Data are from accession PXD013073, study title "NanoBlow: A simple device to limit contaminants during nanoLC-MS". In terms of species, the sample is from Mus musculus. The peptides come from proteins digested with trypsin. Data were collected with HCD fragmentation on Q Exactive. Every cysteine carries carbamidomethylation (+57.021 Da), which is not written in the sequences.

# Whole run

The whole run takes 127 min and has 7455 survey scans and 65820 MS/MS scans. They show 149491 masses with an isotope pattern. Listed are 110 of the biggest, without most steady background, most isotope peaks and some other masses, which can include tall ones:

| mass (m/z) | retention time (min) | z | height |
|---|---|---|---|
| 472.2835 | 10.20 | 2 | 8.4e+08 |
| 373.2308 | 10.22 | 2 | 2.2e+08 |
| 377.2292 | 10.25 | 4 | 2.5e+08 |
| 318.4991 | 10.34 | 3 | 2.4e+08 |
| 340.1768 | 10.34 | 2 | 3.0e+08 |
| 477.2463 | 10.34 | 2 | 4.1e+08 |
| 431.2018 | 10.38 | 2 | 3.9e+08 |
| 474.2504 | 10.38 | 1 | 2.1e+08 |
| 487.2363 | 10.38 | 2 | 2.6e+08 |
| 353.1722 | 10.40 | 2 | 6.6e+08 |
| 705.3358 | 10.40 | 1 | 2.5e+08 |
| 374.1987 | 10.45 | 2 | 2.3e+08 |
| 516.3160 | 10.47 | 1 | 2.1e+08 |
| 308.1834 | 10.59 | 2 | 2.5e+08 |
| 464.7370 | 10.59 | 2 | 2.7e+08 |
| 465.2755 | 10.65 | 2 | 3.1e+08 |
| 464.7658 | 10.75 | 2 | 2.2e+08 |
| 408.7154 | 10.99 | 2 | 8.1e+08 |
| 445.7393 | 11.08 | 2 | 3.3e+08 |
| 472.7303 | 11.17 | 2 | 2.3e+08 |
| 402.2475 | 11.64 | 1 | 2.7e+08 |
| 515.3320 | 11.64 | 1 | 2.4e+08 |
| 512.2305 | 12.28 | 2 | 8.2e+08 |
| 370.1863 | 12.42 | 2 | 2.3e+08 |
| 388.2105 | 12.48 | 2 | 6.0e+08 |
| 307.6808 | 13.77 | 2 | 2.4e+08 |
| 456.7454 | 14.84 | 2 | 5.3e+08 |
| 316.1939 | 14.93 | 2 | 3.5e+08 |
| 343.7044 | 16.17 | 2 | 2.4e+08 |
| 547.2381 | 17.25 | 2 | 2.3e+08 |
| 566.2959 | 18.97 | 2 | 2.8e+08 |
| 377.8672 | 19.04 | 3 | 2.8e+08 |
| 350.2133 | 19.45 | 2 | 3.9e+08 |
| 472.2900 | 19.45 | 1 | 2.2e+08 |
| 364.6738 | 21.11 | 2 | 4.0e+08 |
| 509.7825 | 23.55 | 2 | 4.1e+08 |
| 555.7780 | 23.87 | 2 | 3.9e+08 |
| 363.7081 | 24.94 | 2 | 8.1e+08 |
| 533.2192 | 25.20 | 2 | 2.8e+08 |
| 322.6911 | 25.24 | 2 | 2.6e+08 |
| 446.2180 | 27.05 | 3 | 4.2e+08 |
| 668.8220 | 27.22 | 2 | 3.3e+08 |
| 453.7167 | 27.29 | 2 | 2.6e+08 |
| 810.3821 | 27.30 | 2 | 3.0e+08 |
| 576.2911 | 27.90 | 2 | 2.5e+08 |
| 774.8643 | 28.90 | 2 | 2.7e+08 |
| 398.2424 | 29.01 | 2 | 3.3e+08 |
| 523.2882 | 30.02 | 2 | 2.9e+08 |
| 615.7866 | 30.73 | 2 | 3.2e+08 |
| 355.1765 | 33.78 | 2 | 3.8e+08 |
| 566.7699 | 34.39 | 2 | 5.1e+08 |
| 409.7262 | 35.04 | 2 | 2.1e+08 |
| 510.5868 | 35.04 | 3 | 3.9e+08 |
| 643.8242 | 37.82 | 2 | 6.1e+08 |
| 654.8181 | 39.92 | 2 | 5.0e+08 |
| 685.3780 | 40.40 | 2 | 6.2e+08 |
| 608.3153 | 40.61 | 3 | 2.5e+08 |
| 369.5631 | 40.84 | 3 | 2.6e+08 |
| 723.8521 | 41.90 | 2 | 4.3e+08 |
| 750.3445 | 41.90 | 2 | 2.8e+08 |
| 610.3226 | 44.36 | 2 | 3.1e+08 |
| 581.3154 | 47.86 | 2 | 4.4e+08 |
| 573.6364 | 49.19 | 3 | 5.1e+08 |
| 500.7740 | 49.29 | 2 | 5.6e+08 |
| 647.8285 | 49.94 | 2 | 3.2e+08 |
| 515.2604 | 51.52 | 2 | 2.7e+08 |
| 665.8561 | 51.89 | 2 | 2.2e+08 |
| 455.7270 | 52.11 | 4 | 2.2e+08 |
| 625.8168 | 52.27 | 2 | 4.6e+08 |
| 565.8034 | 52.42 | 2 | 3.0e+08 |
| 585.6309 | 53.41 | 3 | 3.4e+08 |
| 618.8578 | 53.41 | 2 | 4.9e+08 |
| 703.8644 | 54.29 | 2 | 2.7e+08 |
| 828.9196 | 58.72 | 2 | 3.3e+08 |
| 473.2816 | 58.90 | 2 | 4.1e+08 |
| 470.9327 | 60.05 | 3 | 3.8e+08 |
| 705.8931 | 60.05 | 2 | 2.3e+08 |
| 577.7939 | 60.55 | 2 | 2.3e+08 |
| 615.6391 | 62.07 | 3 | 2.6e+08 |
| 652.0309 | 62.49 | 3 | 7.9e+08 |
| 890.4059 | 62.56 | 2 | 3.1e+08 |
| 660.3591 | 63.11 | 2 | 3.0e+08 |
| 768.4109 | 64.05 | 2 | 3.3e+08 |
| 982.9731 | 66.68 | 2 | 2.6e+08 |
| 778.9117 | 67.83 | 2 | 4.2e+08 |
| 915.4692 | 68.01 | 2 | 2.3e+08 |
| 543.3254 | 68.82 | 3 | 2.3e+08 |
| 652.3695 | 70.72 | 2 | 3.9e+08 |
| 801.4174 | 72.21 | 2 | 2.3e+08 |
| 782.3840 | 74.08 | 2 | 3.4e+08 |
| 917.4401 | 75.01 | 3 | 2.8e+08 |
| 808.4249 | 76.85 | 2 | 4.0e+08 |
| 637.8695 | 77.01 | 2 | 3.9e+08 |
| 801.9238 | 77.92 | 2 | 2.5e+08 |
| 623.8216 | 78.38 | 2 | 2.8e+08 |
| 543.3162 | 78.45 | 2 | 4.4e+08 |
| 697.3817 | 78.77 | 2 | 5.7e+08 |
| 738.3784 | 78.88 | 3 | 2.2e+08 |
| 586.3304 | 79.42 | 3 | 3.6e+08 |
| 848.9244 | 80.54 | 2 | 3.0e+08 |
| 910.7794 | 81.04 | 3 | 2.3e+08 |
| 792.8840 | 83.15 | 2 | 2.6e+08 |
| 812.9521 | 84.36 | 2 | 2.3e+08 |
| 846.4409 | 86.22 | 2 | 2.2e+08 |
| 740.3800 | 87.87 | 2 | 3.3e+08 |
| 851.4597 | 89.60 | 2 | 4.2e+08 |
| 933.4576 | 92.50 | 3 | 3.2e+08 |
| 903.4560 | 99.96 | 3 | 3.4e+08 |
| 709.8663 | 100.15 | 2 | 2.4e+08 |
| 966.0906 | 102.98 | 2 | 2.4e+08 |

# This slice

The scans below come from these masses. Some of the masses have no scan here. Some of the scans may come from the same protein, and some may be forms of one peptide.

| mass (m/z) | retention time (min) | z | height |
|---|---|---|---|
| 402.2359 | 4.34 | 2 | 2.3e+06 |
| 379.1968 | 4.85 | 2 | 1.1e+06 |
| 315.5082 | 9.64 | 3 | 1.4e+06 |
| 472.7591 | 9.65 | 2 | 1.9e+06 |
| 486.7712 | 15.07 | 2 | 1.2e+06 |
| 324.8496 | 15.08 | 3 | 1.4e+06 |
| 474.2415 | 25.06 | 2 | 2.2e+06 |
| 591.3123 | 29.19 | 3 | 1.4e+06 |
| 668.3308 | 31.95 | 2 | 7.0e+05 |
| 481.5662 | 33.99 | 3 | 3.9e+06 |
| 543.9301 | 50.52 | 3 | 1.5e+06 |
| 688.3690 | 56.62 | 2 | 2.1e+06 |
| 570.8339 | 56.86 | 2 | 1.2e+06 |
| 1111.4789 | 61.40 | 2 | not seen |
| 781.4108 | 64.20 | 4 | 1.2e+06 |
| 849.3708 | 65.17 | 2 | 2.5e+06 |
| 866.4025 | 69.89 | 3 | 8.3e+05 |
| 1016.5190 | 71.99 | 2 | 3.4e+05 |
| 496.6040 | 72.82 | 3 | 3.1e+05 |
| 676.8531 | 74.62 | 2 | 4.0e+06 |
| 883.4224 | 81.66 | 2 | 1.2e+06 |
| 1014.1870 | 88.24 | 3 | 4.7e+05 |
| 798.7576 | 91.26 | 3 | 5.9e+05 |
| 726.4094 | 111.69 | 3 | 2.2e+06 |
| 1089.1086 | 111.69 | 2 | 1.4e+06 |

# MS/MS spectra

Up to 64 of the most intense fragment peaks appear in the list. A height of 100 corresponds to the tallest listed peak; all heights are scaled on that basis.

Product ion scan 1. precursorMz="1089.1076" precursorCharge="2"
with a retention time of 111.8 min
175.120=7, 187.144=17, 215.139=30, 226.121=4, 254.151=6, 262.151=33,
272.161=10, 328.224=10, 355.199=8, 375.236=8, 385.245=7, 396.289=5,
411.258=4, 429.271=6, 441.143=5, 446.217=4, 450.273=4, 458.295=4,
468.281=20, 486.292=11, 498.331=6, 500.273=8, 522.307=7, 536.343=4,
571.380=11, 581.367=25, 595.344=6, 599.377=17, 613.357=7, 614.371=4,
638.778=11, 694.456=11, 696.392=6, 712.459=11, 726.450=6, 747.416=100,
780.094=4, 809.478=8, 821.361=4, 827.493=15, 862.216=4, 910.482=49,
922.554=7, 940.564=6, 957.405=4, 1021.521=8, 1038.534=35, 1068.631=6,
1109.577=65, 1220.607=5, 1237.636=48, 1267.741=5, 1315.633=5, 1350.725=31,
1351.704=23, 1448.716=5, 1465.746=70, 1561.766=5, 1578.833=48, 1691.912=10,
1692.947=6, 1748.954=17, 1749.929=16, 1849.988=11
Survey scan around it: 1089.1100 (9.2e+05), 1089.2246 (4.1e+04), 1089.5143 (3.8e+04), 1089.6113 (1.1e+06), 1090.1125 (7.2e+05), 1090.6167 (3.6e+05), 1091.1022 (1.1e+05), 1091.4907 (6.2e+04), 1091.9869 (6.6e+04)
Fragment ions: 175.120 -> y1, 187.144 -> a2, 215.139 -> b2, 226.121 -> internal PQ, 254.151 -> internal LTG-H2O, 262.151 -> y2, 272.161 -> internal LTG, 328.224 -> b3, 375.236 -> y3, 385.245 -> internal LLTG, 411.258 -> b4-H2O, 429.271 -> b4, 458.295 -> a5, 468.281 -> b5-H2O, 486.292 -> b5, 522.307 -> y4, 571.380 -> a6, 581.367 -> b6-H2O, 599.377 -> b6, 694.456 -> b7-H2O, 712.459 -> b7, 747.416 -> y6, 809.478 -> b8-H2O, 827.493 -> b8, 910.482 -> y7, 922.554 -> b9-H2O, 940.564 -> b9, 1021.521 -> y8-NH3, 1038.534 -> y8, 1068.631 -> b10, 1109.577 -> y9, 1220.607 -> y10-NH3, 1237.636 -> y10, 1267.741 -> b12, 1350.725 -> y11, 1448.716 -> y12-NH3, 1465.746 -> y12, 1578.833 -> y13, 1691.912 -> y14, 1748.954 -> y15, 1849.988 -> y16
Call: TLLTGLLDLQAQYPQFISR
Probability correct: 0.99

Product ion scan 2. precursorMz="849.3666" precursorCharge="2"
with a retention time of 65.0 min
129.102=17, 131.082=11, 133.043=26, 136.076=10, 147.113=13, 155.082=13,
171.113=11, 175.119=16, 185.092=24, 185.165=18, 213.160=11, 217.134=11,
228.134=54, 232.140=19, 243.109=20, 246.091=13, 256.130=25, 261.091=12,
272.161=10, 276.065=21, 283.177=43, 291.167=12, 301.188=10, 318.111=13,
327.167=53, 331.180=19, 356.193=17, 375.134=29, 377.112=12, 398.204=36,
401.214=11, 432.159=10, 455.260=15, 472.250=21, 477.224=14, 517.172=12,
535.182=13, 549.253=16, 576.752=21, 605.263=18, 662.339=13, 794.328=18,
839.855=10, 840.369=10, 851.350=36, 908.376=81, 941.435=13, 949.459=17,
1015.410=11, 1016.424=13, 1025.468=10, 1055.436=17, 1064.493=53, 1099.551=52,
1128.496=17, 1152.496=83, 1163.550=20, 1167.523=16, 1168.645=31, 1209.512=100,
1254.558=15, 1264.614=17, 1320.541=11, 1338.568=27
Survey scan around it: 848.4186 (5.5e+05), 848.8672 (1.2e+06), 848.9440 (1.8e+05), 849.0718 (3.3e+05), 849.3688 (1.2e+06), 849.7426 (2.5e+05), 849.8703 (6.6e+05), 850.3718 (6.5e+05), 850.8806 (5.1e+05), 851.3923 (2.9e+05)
Fragment ions: 129.102 -> y1-H2O, 131.082 -> a2, 133.043 -> Imm-C(cam), 147.113 -> y1, 301.188 -> y3-H2O, 517.172 -> b5-H2O, 535.182 -> b5, 549.253 -> y5, 662.339 -> y6, 840.369 -> parent-H2O(2+), 949.459 -> y8, 1064.493 -> y9, 1163.550 -> y10, 1264.614 -> y11
Call: SACDTVDTWLDDTAK
Probability correct: 0.90

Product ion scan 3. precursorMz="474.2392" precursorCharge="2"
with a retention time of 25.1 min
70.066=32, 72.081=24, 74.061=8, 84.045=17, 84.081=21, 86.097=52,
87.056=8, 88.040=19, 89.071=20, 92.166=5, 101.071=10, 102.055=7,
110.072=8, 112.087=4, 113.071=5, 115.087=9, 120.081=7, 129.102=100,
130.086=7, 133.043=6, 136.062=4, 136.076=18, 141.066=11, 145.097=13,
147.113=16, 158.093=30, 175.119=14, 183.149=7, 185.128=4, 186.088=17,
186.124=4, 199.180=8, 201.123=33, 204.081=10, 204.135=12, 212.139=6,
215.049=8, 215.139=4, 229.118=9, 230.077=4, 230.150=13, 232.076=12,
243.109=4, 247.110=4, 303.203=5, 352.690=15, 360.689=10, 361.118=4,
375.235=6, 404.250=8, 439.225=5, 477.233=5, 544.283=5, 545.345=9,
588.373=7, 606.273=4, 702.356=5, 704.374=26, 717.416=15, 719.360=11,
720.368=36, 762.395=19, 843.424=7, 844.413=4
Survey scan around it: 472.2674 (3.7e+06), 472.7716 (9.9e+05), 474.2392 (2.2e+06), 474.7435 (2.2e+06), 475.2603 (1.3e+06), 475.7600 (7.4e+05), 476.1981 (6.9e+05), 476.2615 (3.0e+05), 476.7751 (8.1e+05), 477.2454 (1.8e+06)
Fragment ions: 72.081 -> Imm-V, 86.097 -> Imm-L/I, 87.056 -> a1, 112.087 -> Imm-R-NH3, 133.043 -> Imm-C(cam), 158.093 -> a2, 175.119 -> y1, 186.088 -> b2, 243.109 -> b3, 375.235 -> y3, 545.345 -> y5, 762.395 -> y7
Call: NAGCAVSLR
Probability correct: 0.98

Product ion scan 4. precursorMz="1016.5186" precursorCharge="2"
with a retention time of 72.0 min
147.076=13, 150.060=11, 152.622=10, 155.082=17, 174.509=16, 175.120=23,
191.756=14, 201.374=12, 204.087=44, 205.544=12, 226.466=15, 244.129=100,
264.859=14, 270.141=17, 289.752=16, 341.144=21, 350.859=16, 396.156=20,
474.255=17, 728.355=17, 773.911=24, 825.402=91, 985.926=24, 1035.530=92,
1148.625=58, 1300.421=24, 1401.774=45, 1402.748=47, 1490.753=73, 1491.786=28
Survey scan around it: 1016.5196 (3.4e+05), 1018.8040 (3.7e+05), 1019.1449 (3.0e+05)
Fragment ions: 175.120 -> y1, 728.355 -> y6, 825.402 -> y7, 1035.530 -> y9, 1148.625 -> y10, 1401.774 -> y13
Call: DTTN(deam)PTPGVLPLPPPQACR
Probability correct: 0.70
Competing matches: DTTNPTPGVLPLPPPQACR via the M+1 peak (prob. 0.20)
Deamidation and a 13C precursor both add about 1 Da.

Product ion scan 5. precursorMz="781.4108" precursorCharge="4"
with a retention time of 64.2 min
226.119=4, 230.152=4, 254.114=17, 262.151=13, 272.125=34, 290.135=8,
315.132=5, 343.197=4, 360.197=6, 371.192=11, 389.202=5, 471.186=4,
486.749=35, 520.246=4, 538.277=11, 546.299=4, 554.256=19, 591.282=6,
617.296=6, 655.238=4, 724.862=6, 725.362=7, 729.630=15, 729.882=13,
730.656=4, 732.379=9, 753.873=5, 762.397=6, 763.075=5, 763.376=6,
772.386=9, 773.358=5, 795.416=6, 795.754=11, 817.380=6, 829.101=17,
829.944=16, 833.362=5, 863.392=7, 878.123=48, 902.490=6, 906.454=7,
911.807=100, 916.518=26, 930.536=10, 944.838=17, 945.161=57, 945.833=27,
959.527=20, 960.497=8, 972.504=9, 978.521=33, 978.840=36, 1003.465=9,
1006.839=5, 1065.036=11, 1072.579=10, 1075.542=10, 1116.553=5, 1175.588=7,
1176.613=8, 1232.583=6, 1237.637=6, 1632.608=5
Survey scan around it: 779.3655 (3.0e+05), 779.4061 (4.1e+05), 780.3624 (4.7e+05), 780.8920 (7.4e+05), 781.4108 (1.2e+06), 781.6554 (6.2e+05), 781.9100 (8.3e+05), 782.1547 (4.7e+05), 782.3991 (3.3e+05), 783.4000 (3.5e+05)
Fragment ions: 226.119 -> internal QP, 262.151 -> y2, 272.125 -> b3-H2O, 290.135 -> b3, 343.197 -> internal TLQ, 371.192 -> b4-H2O, 389.202 -> b4, 554.256 -> y4, 724.862 -> y12(2+), 725.362 -> y12(2+) 13C, 732.379 -> b14(2+), 762.397 -> y20(3+), 772.386 -> b15-NH3(2+), 795.416 -> y21(3+), 795.754 -> y21(3+) 13C, 829.101 -> y22(3+), 863.392 -> y7, 878.123 -> y23(3+), 911.807 -> y24(3+), 944.838 -> y25(3+), 978.521 -> y26(3+), 1065.036 -> y19(2+), 1072.579 -> b10-H2O
Call: STTVTFTVRPGTSQPITLQSRPPDYESR via the M+1 peak
Probability correct: 0.90

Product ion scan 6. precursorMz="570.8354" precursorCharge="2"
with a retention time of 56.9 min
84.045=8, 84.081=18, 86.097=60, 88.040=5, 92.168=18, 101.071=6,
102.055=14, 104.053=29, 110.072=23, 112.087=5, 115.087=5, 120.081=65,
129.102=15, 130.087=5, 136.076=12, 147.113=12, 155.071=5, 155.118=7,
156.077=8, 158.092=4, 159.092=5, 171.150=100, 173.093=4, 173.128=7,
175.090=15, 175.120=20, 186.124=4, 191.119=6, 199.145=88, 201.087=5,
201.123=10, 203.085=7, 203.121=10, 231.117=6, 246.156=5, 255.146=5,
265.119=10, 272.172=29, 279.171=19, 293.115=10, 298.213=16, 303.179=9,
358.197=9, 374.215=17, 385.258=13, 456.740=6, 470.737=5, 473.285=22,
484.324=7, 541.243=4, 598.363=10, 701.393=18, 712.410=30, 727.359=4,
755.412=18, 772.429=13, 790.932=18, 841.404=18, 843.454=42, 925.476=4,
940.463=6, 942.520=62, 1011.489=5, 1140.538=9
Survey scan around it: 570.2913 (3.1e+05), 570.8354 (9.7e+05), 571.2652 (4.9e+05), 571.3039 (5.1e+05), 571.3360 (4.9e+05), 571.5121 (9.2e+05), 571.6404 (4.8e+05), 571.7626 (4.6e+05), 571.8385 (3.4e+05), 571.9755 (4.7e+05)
Fragment ions: 86.097 -> Imm-L/I, 104.053 -> Imm-M, 112.087 -> Imm-R-NH3, 158.092 -> y1-NH3, 171.150 -> a2, 175.120 -> y1, 199.145 -> b2, 203.121 -> internal VM-CO, 231.117 -> internal VM, 255.146 -> y2-NH3, 272.172 -> y2, 298.213 -> b3, 385.258 -> y3, 484.324 -> y4, 598.363 -> y5, 712.410 -> y6, 843.454 -> y7, 942.520 -> y8
Call: VVVMNNVLPR
Probability correct: 0.99

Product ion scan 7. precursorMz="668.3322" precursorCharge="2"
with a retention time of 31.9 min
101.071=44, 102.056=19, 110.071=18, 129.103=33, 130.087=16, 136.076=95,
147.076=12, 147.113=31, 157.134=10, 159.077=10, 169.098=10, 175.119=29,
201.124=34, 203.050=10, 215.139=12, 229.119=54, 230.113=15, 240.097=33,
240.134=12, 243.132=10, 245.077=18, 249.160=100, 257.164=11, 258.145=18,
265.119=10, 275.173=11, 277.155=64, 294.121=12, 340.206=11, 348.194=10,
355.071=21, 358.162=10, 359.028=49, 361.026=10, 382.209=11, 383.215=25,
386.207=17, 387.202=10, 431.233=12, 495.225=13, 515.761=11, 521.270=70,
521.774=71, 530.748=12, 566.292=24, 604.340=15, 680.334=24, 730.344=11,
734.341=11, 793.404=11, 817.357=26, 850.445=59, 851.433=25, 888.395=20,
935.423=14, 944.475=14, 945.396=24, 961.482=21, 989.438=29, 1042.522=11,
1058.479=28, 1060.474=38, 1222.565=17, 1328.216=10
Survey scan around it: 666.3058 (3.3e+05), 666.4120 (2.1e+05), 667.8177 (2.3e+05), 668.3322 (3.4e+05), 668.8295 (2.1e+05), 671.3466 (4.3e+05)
Fragment ions: 101.071 -> Imm-Q, 102.056 -> Imm-E, 129.103 -> y1-H2O, 130.087 -> y1-NH3, 136.076 -> Imm-Y, 147.113 -> y1, 201.124 -> a2, 229.119 -> b2, 257.164 -> y2-H2O, 258.145 -> y2-NH3, 275.173 -> y2, 358.162 -> b3, 386.207 -> y3-NH3, 566.292 -> y4, 680.334 -> y5, 850.445 -> y7, 961.482 -> y8-NH3, 1222.565 -> y10
Call: LDEQGLNYQQK
Probability correct: 0.99

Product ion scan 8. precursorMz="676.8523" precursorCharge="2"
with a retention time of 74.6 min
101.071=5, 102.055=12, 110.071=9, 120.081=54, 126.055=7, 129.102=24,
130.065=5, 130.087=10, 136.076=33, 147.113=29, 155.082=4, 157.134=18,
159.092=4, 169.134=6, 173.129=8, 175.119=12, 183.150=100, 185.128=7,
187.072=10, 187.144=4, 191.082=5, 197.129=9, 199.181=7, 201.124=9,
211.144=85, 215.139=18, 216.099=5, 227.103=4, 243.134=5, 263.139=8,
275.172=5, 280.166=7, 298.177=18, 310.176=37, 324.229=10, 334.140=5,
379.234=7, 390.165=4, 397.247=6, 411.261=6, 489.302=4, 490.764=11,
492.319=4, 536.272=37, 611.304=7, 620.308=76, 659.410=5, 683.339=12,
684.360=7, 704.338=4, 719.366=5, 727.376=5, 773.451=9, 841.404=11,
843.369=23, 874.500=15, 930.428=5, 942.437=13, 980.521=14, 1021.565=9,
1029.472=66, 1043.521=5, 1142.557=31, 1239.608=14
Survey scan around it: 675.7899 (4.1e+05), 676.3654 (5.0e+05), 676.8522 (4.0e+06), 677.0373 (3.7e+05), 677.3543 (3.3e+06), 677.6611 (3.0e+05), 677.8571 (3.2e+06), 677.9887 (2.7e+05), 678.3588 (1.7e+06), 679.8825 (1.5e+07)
Fragment ions: 102.055 -> Imm-E, 120.081 -> Imm-F, 129.102 -> y1-H2O, 130.087 -> y1-NH3, 136.076 -> Imm-Y, 147.113 -> y1, 173.129 -> internal LS-CO, 183.150 -> a2, 201.124 -> internal LS, 211.144 -> b2, 227.103 -> internal PE, 280.166 -> internal PLS-H2O, 298.177 -> internal PLS, 310.176 -> y2, 324.229 -> b3, 390.165 -> internal PEY, 397.247 -> internal PLSV, 411.261 -> b4, 492.319 -> b5-H2O, 536.272 -> y4, 611.304 -> y10-H2O(2+), 620.308 -> y10(2+), 683.339 -> y5, 843.369 -> y6, 942.437 -> y7, 1029.472 -> y8, 1043.521 -> b9, 1142.557 -> y9, 1239.608 -> y10
Call: IPLSVCFPEYK
Probability correct: 0.99

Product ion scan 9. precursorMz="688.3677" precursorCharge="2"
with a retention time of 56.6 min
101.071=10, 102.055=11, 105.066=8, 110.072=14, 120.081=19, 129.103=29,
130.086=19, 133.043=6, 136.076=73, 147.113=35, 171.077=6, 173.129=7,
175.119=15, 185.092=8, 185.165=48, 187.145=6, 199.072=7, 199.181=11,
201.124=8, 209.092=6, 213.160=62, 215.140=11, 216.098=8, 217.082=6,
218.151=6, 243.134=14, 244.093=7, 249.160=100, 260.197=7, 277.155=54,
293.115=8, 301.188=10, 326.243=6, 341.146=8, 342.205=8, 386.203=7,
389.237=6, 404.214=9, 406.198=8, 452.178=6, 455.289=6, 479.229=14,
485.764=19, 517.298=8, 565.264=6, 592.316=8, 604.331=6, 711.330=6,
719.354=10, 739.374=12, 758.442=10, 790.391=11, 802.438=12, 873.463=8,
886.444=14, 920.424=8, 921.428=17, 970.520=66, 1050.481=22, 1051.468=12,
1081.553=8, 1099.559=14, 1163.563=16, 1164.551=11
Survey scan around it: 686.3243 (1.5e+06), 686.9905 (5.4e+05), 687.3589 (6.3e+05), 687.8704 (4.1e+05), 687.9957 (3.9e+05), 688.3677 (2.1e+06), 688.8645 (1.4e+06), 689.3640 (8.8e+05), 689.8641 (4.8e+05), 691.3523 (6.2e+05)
Fragment ions: 101.071 -> Imm-Q, 102.055 -> Imm-E, 129.103 -> y1-H2O, 130.086 -> y1-NH3, 147.113 -> y1, 185.165 -> a2, 213.160 -> b2, 326.243 -> b3, 386.203 -> y3-H2O, 404.214 -> y3, 455.289 -> b4, 604.331 -> y5, 719.354 -> y6, 790.391 -> y7, 921.428 -> y8, 1050.481 -> y9, 1163.563 -> y10
Call: VLIEMADTVQEK
Probability correct: 0.99
Probable second peptide in the scan: LYEPDQLQELK [z=2] - 260.197 -> y2, 277.155 -> b2, 389.237 -> y3, 406.198 -> b3, 517.298 -> y4, 758.442 -> y6, 873.463 -> y7, 970.520 -> y8, 1099.559 -> y9

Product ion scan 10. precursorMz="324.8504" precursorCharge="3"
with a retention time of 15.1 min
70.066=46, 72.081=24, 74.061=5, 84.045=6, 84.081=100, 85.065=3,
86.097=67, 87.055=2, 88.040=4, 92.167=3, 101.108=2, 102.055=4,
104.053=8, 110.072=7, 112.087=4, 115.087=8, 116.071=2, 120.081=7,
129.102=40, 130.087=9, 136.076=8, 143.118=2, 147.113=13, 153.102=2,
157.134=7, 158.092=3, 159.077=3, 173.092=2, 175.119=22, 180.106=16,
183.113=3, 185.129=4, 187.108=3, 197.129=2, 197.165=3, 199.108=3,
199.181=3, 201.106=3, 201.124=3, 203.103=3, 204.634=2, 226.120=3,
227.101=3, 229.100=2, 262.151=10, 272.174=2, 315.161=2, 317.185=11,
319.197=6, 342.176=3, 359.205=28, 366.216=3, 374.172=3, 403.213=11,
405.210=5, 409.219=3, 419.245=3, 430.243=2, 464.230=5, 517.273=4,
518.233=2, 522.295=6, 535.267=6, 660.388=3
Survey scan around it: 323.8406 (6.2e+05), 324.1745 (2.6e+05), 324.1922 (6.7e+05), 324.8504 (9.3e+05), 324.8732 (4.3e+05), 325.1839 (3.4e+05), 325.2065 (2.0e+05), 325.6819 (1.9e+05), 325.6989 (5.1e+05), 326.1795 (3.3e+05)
Fragment ions: 70.066 -> Imm-P, 72.081 -> Imm-V, 84.081 -> Imm-K-NH3, 101.108 -> Imm-K, 104.053 -> Imm-M, 112.087 -> Imm-R-NH3, 158.092 -> y1-NH3, 175.119 -> y1, 180.106 -> y3(2+), 262.151 -> y2, 342.176 -> y3-NH3, 359.205 -> y3, 430.243 -> y4, 517.273 -> y5
Call: VKPMSAPSR
Probability correct: 0.99

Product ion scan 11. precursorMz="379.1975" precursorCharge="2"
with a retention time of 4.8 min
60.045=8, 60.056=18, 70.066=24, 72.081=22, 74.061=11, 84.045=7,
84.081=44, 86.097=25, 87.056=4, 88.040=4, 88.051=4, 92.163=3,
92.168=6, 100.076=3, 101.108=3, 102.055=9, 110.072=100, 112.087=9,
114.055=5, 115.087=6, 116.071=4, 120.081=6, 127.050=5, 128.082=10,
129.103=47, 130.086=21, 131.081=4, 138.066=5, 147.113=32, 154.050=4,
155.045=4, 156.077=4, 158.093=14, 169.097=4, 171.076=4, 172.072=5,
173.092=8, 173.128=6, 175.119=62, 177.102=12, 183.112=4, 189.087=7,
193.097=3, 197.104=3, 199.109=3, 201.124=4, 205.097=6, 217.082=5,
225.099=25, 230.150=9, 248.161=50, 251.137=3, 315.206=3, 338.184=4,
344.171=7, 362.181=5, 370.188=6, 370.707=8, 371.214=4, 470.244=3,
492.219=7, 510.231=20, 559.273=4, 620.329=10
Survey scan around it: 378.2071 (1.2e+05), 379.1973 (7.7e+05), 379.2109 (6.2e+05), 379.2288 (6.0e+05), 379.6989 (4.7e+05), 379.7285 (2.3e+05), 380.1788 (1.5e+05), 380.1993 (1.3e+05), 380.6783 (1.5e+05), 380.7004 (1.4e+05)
Fragment ions: 60.045 -> Imm-S, 74.061 -> Imm-T, 84.081 -> Imm-K-NH3, 86.097 -> Imm-L/I, 88.040 -> Imm-D, 101.108 -> Imm-K, 110.072 -> Imm-H, 129.103 -> y1-H2O, 130.086 -> y1-NH3, 147.113 -> y1, 197.104 -> a2, 225.099 -> b2, 230.150 -> y2-H2O, 248.161 -> y2, 338.184 -> b3, 370.188 -> parent-H2O(2+), 492.219 -> b5-H2O, 510.231 -> b5, 620.329 -> y6
Call: HSIGDTK
Probability correct: 0.99

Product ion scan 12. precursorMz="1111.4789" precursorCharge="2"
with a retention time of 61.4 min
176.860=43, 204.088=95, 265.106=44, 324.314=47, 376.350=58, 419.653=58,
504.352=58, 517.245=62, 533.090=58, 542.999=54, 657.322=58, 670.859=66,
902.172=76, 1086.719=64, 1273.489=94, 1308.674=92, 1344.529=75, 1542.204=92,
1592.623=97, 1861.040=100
Fragment ions: 517.245 -> b5, 1273.489 -> y11, 1344.529 -> y12, 1592.623 -> y14
Call: GMSQLITM(ox)ACGSCSNENAFK
Probability correct: 0.60

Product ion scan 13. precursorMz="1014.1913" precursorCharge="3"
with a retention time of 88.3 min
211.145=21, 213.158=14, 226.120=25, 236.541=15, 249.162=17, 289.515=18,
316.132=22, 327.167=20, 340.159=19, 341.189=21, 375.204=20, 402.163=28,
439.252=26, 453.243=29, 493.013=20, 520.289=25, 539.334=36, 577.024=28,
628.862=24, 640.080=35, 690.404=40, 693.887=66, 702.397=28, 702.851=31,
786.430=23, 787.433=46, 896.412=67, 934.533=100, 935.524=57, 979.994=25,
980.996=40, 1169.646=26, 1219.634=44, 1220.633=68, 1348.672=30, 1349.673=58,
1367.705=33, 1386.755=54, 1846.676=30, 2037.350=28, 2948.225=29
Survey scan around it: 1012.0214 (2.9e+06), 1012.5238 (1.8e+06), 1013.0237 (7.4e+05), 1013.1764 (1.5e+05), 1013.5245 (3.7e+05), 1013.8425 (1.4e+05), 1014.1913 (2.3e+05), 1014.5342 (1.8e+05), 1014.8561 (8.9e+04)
Fragment ions: 316.132 -> b2, 327.167 -> internal PQT, 690.404 -> y6, 693.887 -> y12(2+), 934.533 -> y8, 1169.646 -> y22(2+), 1386.755 -> y12
Call: WENQGSPQTSLSAPAVPQNLPFPPALHR via the M+1 peak
Probability correct: 0.45
Competing matches: WEN(deam)QGSPQTSLSAPAVPQNLPFPPALHR (prob. 0.10)
Deamidation and a 13C precursor both add about 1 Da.

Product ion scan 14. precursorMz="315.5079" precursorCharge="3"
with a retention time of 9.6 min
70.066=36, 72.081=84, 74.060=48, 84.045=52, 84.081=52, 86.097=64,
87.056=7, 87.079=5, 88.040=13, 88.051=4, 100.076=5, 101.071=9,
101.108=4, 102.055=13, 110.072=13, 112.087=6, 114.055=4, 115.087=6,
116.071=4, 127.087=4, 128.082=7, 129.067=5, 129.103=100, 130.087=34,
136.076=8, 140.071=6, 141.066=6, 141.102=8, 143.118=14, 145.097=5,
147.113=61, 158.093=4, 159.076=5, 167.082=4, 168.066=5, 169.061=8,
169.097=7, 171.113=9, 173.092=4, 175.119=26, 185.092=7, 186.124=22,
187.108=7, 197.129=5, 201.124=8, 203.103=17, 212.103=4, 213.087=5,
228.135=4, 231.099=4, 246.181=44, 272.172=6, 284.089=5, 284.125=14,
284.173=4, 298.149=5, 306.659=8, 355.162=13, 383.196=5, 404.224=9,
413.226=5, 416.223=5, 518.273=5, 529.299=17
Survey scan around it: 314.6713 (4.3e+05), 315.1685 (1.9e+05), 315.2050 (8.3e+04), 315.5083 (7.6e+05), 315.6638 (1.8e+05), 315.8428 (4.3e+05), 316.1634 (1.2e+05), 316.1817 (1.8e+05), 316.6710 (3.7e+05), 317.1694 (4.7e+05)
Fragment ions: 70.066 -> Imm-P, 72.081 -> Imm-V, 74.060 -> y1(2+), 84.045 -> Imm-E-H2O, 84.081 -> Imm-K-NH3, 88.040 -> Imm-D, 101.108 -> Imm-K, 102.055 -> Imm-E, 129.103 -> y1-H2O, 130.087 -> y1-NH3, 147.113 -> y1, 203.103 -> a2, 213.087 -> b2-H2O, 231.099 -> b2, 246.181 -> y2, 284.125 -> internal PAD, 383.196 -> internal PADV, 413.226 -> y8-H2O(2+), 529.299 -> y5
Call: TEGKPADVK
Probability correct: 0.90

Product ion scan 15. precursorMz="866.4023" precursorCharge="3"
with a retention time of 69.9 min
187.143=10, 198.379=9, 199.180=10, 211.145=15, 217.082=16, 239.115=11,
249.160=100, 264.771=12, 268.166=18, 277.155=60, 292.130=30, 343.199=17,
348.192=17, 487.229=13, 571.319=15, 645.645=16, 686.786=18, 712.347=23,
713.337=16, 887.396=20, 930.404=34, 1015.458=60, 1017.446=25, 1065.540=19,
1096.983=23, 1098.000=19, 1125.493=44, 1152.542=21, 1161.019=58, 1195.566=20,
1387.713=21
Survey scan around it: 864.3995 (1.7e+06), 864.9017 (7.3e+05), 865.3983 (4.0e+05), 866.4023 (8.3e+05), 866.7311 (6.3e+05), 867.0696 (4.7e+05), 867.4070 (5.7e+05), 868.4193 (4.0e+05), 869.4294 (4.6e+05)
Fragment ions: 217.082 -> internal SE, 249.160 -> a2, 277.155 -> b2, 292.130 -> internal YAG, 348.192 -> b3, 712.347 -> y5, 930.404 -> y16(2+), 1015.458 -> y18(2+), 1017.446 -> y8, 1096.983 -> y19(2+), 1125.493 -> y20(2+), 1161.019 -> y21(2+)
Call: LYAGYGLSESTGPHFMSSPYNYR
Probability correct: 0.90

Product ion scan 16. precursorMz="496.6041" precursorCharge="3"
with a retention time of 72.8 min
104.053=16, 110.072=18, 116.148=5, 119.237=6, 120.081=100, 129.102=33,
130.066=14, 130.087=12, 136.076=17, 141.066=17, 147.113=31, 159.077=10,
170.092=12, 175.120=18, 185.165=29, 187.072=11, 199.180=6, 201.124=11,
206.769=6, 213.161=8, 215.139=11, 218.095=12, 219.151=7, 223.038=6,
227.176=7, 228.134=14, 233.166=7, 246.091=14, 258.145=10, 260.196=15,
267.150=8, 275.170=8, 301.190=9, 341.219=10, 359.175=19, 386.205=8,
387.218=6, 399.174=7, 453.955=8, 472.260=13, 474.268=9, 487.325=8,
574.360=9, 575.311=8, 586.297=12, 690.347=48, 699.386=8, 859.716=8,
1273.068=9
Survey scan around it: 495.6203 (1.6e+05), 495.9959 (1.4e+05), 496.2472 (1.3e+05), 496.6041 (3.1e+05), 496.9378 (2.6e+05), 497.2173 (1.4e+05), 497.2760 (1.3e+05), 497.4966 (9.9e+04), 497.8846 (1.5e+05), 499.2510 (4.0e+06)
Fragment ions: 104.053 -> Imm-M, 129.102 -> y1-H2O, 130.087 -> y1-NH3, 147.113 -> y1, 218.095 -> a2, 246.091 -> b2, 258.145 -> y2-NH3, 275.170 -> y2, 341.219 -> internal LIN, 359.175 -> b3, 386.205 -> y3-NH3, 472.260 -> b4, 474.268 -> y4, 575.311 -> y5, 586.297 -> b5, 690.347 -> y6, 699.386 -> b6
Call: NMLINIVDTAQQK
Probability correct: 0.99

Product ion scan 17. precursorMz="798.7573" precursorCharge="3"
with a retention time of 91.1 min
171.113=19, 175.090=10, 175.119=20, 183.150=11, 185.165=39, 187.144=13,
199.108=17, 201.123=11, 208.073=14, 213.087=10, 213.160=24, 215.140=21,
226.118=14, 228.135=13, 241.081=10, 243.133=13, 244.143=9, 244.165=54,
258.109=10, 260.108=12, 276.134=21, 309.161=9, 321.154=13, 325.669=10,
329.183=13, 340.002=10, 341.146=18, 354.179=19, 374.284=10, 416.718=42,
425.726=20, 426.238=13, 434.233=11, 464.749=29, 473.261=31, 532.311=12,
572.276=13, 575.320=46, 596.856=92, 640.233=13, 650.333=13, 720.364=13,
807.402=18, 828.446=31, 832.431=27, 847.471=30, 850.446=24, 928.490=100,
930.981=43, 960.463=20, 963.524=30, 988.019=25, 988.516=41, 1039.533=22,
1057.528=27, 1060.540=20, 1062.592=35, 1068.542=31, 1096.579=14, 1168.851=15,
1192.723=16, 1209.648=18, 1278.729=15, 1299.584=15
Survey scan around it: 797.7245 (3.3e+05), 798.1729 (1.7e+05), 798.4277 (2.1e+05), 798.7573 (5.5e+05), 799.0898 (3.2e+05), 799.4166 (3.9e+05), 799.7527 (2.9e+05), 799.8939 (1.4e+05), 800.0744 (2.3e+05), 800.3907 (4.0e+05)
Fragment ions: 226.118 -> internal PGA, 244.165 -> y2, 325.669 -> b6(2+), 354.179 -> internal PGAQ, 416.718 -> b8-H2O(2+), 425.726 -> b8(2+), 464.749 -> y9(2+), 473.261 -> b9-H2O(2+), 575.320 -> y5, 650.333 -> b6, 832.431 -> b8-H2O, 850.446 -> b8, 928.490 -> y9, 963.524 -> b9, 1039.533 -> y10-H2O, 1057.528 -> y10, 1062.592 -> b10, 1209.648 -> b11
Call: HIGNDIVTIVFQEPGAQPFSPK
Probability correct: 0.90

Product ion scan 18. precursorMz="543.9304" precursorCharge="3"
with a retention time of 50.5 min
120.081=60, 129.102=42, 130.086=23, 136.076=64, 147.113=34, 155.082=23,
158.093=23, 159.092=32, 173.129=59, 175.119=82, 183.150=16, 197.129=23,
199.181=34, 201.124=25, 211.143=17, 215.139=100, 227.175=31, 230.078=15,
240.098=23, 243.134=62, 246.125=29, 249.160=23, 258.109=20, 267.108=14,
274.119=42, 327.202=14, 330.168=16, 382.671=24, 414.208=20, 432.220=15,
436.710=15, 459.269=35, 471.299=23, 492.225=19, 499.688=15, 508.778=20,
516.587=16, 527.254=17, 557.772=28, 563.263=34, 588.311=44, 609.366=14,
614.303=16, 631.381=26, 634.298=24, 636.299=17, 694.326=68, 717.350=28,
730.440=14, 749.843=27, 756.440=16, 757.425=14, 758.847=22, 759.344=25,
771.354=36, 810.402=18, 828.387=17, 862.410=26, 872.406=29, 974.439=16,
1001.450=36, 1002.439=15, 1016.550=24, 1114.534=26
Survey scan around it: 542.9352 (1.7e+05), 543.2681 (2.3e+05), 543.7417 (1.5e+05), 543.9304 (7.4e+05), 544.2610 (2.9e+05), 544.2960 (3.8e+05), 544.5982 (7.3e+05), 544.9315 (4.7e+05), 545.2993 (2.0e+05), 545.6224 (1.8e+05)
Fragment ions: 158.093 -> y1-NH3, 159.092 -> Imm-W, 175.119 -> y1, 215.139 -> a2, 243.134 -> b2, 330.168 -> b3, 414.208 -> y3-H2O, 432.220 -> y3, 436.710 -> y7(2+), 492.225 -> y8-H2O(2+), 557.772 -> y9(2+), 563.263 -> y4, 634.298 -> y5, 694.326 -> y11(2+), 749.843 -> y12-H2O(2+), 758.847 -> y12(2+), 759.344 -> y12(2+) 13C, 771.354 -> y6, 872.406 -> y7, 1001.450 -> y8, 1114.534 -> y9
Call: IESWLETHAMQER
Probability correct: 0.99

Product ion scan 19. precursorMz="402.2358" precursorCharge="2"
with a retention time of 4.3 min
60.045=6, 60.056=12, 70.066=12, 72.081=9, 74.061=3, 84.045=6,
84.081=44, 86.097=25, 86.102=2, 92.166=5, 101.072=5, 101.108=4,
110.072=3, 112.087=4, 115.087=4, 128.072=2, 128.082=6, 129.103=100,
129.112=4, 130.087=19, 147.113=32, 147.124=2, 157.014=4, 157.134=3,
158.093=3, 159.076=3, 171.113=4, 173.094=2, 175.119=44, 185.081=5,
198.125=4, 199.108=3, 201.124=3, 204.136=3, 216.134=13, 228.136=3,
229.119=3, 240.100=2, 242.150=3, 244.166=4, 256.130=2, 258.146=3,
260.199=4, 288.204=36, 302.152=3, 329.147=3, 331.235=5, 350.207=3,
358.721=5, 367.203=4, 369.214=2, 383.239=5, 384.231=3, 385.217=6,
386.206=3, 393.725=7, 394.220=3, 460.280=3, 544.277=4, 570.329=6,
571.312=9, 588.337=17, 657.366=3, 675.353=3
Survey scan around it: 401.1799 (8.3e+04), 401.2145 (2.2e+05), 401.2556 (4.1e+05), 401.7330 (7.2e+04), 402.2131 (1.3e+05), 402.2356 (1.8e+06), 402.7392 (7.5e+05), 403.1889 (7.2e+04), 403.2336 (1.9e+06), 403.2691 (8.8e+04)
Fragment ions: 60.045 -> a1, 84.045 -> Imm-E-H2O, 84.081 -> Imm-K-NH3, 86.097 -> Imm-L/I, 101.072 -> Imm-Q, 101.108 -> Imm-K, 129.103 -> y1-H2O, 130.087 -> y1-NH3, 147.113 -> y1, 198.125 -> b2-H2O, 199.108 -> b2-NH3, 216.134 -> b2, 260.199 -> y2, 329.147 -> internal QEA, 331.235 -> y3, 350.207 -> y6-NH3(2+), 358.721 -> y6(2+), 386.206 -> internal KQE, 393.725 -> parent-NH3(2+), 460.280 -> y4, 544.277 -> b5, 570.329 -> y5-H2O, 571.312 -> y5-NH3, 588.337 -> y5, 657.366 -> b6
Call: SKQEALK
Probability correct: 0.99

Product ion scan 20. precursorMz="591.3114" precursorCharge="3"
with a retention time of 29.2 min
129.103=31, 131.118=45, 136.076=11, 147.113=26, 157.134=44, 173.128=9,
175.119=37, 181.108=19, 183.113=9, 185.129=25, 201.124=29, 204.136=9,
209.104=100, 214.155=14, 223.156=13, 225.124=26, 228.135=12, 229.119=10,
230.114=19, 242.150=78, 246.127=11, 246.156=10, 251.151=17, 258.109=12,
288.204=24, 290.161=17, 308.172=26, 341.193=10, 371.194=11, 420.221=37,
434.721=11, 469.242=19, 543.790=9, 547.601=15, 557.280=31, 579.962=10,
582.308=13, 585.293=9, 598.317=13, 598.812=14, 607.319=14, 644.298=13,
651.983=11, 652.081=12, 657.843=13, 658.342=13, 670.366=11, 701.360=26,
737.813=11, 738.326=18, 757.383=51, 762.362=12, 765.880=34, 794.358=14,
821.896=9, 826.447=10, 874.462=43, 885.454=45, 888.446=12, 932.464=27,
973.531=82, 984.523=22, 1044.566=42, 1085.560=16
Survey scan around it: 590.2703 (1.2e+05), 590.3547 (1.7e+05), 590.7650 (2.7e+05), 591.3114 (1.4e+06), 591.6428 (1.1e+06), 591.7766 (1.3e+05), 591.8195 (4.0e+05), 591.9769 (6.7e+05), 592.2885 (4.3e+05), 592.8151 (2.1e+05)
Fragment ions: 175.119 -> y1, 214.155 -> a2, 225.124 -> b2-NH3, 242.150 -> b2, 371.194 -> b3, 420.221 -> y4, 434.721 -> y8-NH3(2+), 557.280 -> y5, 598.317 -> y11-H2O(2+), 607.319 -> y11(2+), 657.843 -> y12(2+), 658.342 -> y12(2+) 13C, 670.366 -> y6, 701.360 -> y13(2+), 765.880 -> y14(2+), 885.454 -> y8, 984.523 -> y9
Call: LQESTQTVQSLHGSTR
Probability correct: 0.90
Probable second peptide in the scan: HAVTGEAVELR [z=2] - 209.104 -> b2, 288.204 -> y2, 308.172 -> b3, 874.462 -> y8, 973.531 -> y9, 1044.566 -> y10

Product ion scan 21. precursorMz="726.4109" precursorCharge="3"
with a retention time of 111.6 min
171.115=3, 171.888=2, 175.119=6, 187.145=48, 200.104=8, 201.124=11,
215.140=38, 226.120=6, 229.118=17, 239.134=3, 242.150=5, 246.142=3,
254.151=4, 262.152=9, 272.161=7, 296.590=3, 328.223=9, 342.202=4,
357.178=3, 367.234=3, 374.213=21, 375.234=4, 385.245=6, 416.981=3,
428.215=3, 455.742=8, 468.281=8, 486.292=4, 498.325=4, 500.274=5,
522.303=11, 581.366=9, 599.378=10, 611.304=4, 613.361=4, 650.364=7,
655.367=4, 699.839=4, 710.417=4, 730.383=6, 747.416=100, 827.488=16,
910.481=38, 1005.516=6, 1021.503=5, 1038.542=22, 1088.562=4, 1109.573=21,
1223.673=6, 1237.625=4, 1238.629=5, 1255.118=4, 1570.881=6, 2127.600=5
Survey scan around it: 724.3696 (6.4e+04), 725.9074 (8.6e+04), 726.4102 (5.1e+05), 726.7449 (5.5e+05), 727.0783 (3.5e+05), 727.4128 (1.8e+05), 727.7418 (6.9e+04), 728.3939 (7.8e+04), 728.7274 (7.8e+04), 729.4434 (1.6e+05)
Same neutral mass as scan 1, at another charge and at about the same time. Shared peaks include scan 1's y2, y3, y4, y6, y7, y8, y9 and y10.
Fragment ions: 175.119 -> y1, 187.145 -> a2, 200.104 -> internal QA, 201.124 -> internal IS, 215.140 -> b2, 226.120 -> internal PQ, 229.118 -> internal LD, 242.150 -> internal LQ, 254.151 -> internal LTG-H2O, 262.152 -> y2, 272.161 -> internal LTG, 328.223 -> b3, 342.202 -> internal LLD, 357.178 -> internal DLQ, 374.213 -> y6(2+), 375.234 -> y3, 385.245 -> internal LLTG, 428.215 -> internal DLQA, 455.742 -> y7(2+), 468.281 -> b5-H2O, 486.292 -> b5, 522.303 -> y4, 581.366 -> b6-H2O, 599.378 -> b6, 650.364 -> y5, 730.383 -> y6-NH3, 747.416 -> y6, 827.488 -> b8, 910.481 -> y7, 1021.503 -> y8-NH3, 1038.542 -> y8, 1109.573 -> y9, 1237.625 -> y10, 1238.629 -> y10 13C
Call: TLLTGLLDLQAQYPQFISR
Probability correct: 0.95

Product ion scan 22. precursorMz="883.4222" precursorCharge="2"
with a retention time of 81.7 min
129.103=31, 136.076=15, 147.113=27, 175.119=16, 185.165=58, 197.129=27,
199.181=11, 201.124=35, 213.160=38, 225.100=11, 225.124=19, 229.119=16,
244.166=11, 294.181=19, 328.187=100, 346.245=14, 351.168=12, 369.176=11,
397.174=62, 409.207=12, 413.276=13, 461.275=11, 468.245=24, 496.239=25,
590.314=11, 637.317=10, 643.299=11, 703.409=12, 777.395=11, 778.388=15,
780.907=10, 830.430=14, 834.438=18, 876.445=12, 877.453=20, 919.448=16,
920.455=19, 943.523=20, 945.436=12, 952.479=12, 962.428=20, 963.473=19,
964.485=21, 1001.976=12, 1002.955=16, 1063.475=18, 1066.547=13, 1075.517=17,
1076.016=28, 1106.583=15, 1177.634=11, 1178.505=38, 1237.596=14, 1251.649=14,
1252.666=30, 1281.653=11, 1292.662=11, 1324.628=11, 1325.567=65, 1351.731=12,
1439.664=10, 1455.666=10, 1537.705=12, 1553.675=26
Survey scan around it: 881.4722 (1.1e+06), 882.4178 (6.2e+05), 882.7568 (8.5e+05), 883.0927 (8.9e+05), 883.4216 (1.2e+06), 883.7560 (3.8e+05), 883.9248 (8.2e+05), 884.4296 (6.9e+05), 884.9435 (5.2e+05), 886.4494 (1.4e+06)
Fragment ions: 129.103 -> y1-H2O, 147.113 -> y1, 185.165 -> a2, 213.160 -> b2, 294.181 -> y2, 328.187 -> b3, 409.207 -> y3, 637.317 -> y5, 962.428 -> y9, 1063.475 -> y10, 1178.505 -> y11, 1325.567 -> y12, 1553.675 -> y14
Call: VIDIFDTD(-h2o)GNGEVDFK
Probability correct: 0.80

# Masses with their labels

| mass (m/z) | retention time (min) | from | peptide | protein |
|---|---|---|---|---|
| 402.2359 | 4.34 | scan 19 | SKQEALK | Capzb (or a close relative) |
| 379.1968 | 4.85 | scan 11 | HSIGDTK | Gls |
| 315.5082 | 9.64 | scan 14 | TEGKPADVK | Map4 |
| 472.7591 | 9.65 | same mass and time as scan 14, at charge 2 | TEGKPADVK | Map4 |
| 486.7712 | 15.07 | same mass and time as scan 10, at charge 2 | VKPMSAPSR | Map4 |
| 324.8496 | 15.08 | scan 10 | VKPMSAPSR | Map4 |
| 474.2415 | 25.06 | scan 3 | NAGCAVSLR | Synj2bp |
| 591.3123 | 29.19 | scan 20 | LQESTQTVQSLHGSTR | Cdc42bpb |
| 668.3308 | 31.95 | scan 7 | LDEQGLNYQQK | Sipa1l1 |
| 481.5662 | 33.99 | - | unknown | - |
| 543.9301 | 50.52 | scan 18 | IESWLETHAMQER | Ube2o |
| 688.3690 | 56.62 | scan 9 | VLIEMADTVQEK | Plcl1 |
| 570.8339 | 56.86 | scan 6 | VVVMNNVLPR | Pip5k1c |
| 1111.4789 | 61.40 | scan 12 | GMSQLITM(ox)ACGSCSNENAFK (uncertain) | Abat, if the peptide is right |
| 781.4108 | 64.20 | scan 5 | STTVTFTVRPGTSQPITLQSRPPDYESR via the M+1 peak | Shank2 |
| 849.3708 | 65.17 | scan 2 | SACDTVDTWLDDTAK | Dync1h1 |
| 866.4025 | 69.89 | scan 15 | LYAGYGLSESTGPHFMSSPYNYR | Acsbg1 |
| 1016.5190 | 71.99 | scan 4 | DTTN(deam)PTPGVLPLPPPQACR (uncertain) | Magi2 |
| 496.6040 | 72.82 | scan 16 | NMLINIVDTAQQK | Shank2 |
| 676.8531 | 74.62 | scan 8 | IPLSVCFPEYK | Gnaz |
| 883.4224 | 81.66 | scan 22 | VIDIFDTD(-h2o)GNGEVDFK (uncertain) | Ppp3r1, if the peptide is right |
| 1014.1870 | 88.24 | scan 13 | WENQGSPQTSLSAPAVPQNLPFPPALHR via the M+1 peak (only a guess) | Magi2, if the peptide is right |
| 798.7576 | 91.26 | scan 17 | HIGNDIVTIVFQEPGAQPFSPK | Sipa1l1 |
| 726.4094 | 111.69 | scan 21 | TLLTGLLDLQAQYPQFISR | Abat |
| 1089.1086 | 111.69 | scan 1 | TLLTGLLDLQAQYPQFISR | Abat |

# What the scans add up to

- Scans 5 and 16: 2 peptides of SH3 and multiple ankyrin repeat domains protein 2 (Shank2, Q80Z38). These scans cover residues 922-934 and 1298-1325 of its 1476 residues.
- Scans 7 and 17: 2 peptides of Signal-induced proliferation-associated 1-like protein 1 (Sipa1l1, Q8C0T5). These scans cover residues 602-612 and 705-726 of its 1782 residues.
- Scans 10 and 14: 2 peptides of Microtubule-associated protein 4 (Map4, P27546). These scans cover residues 812-820 and 862-870 of its 1125 residues.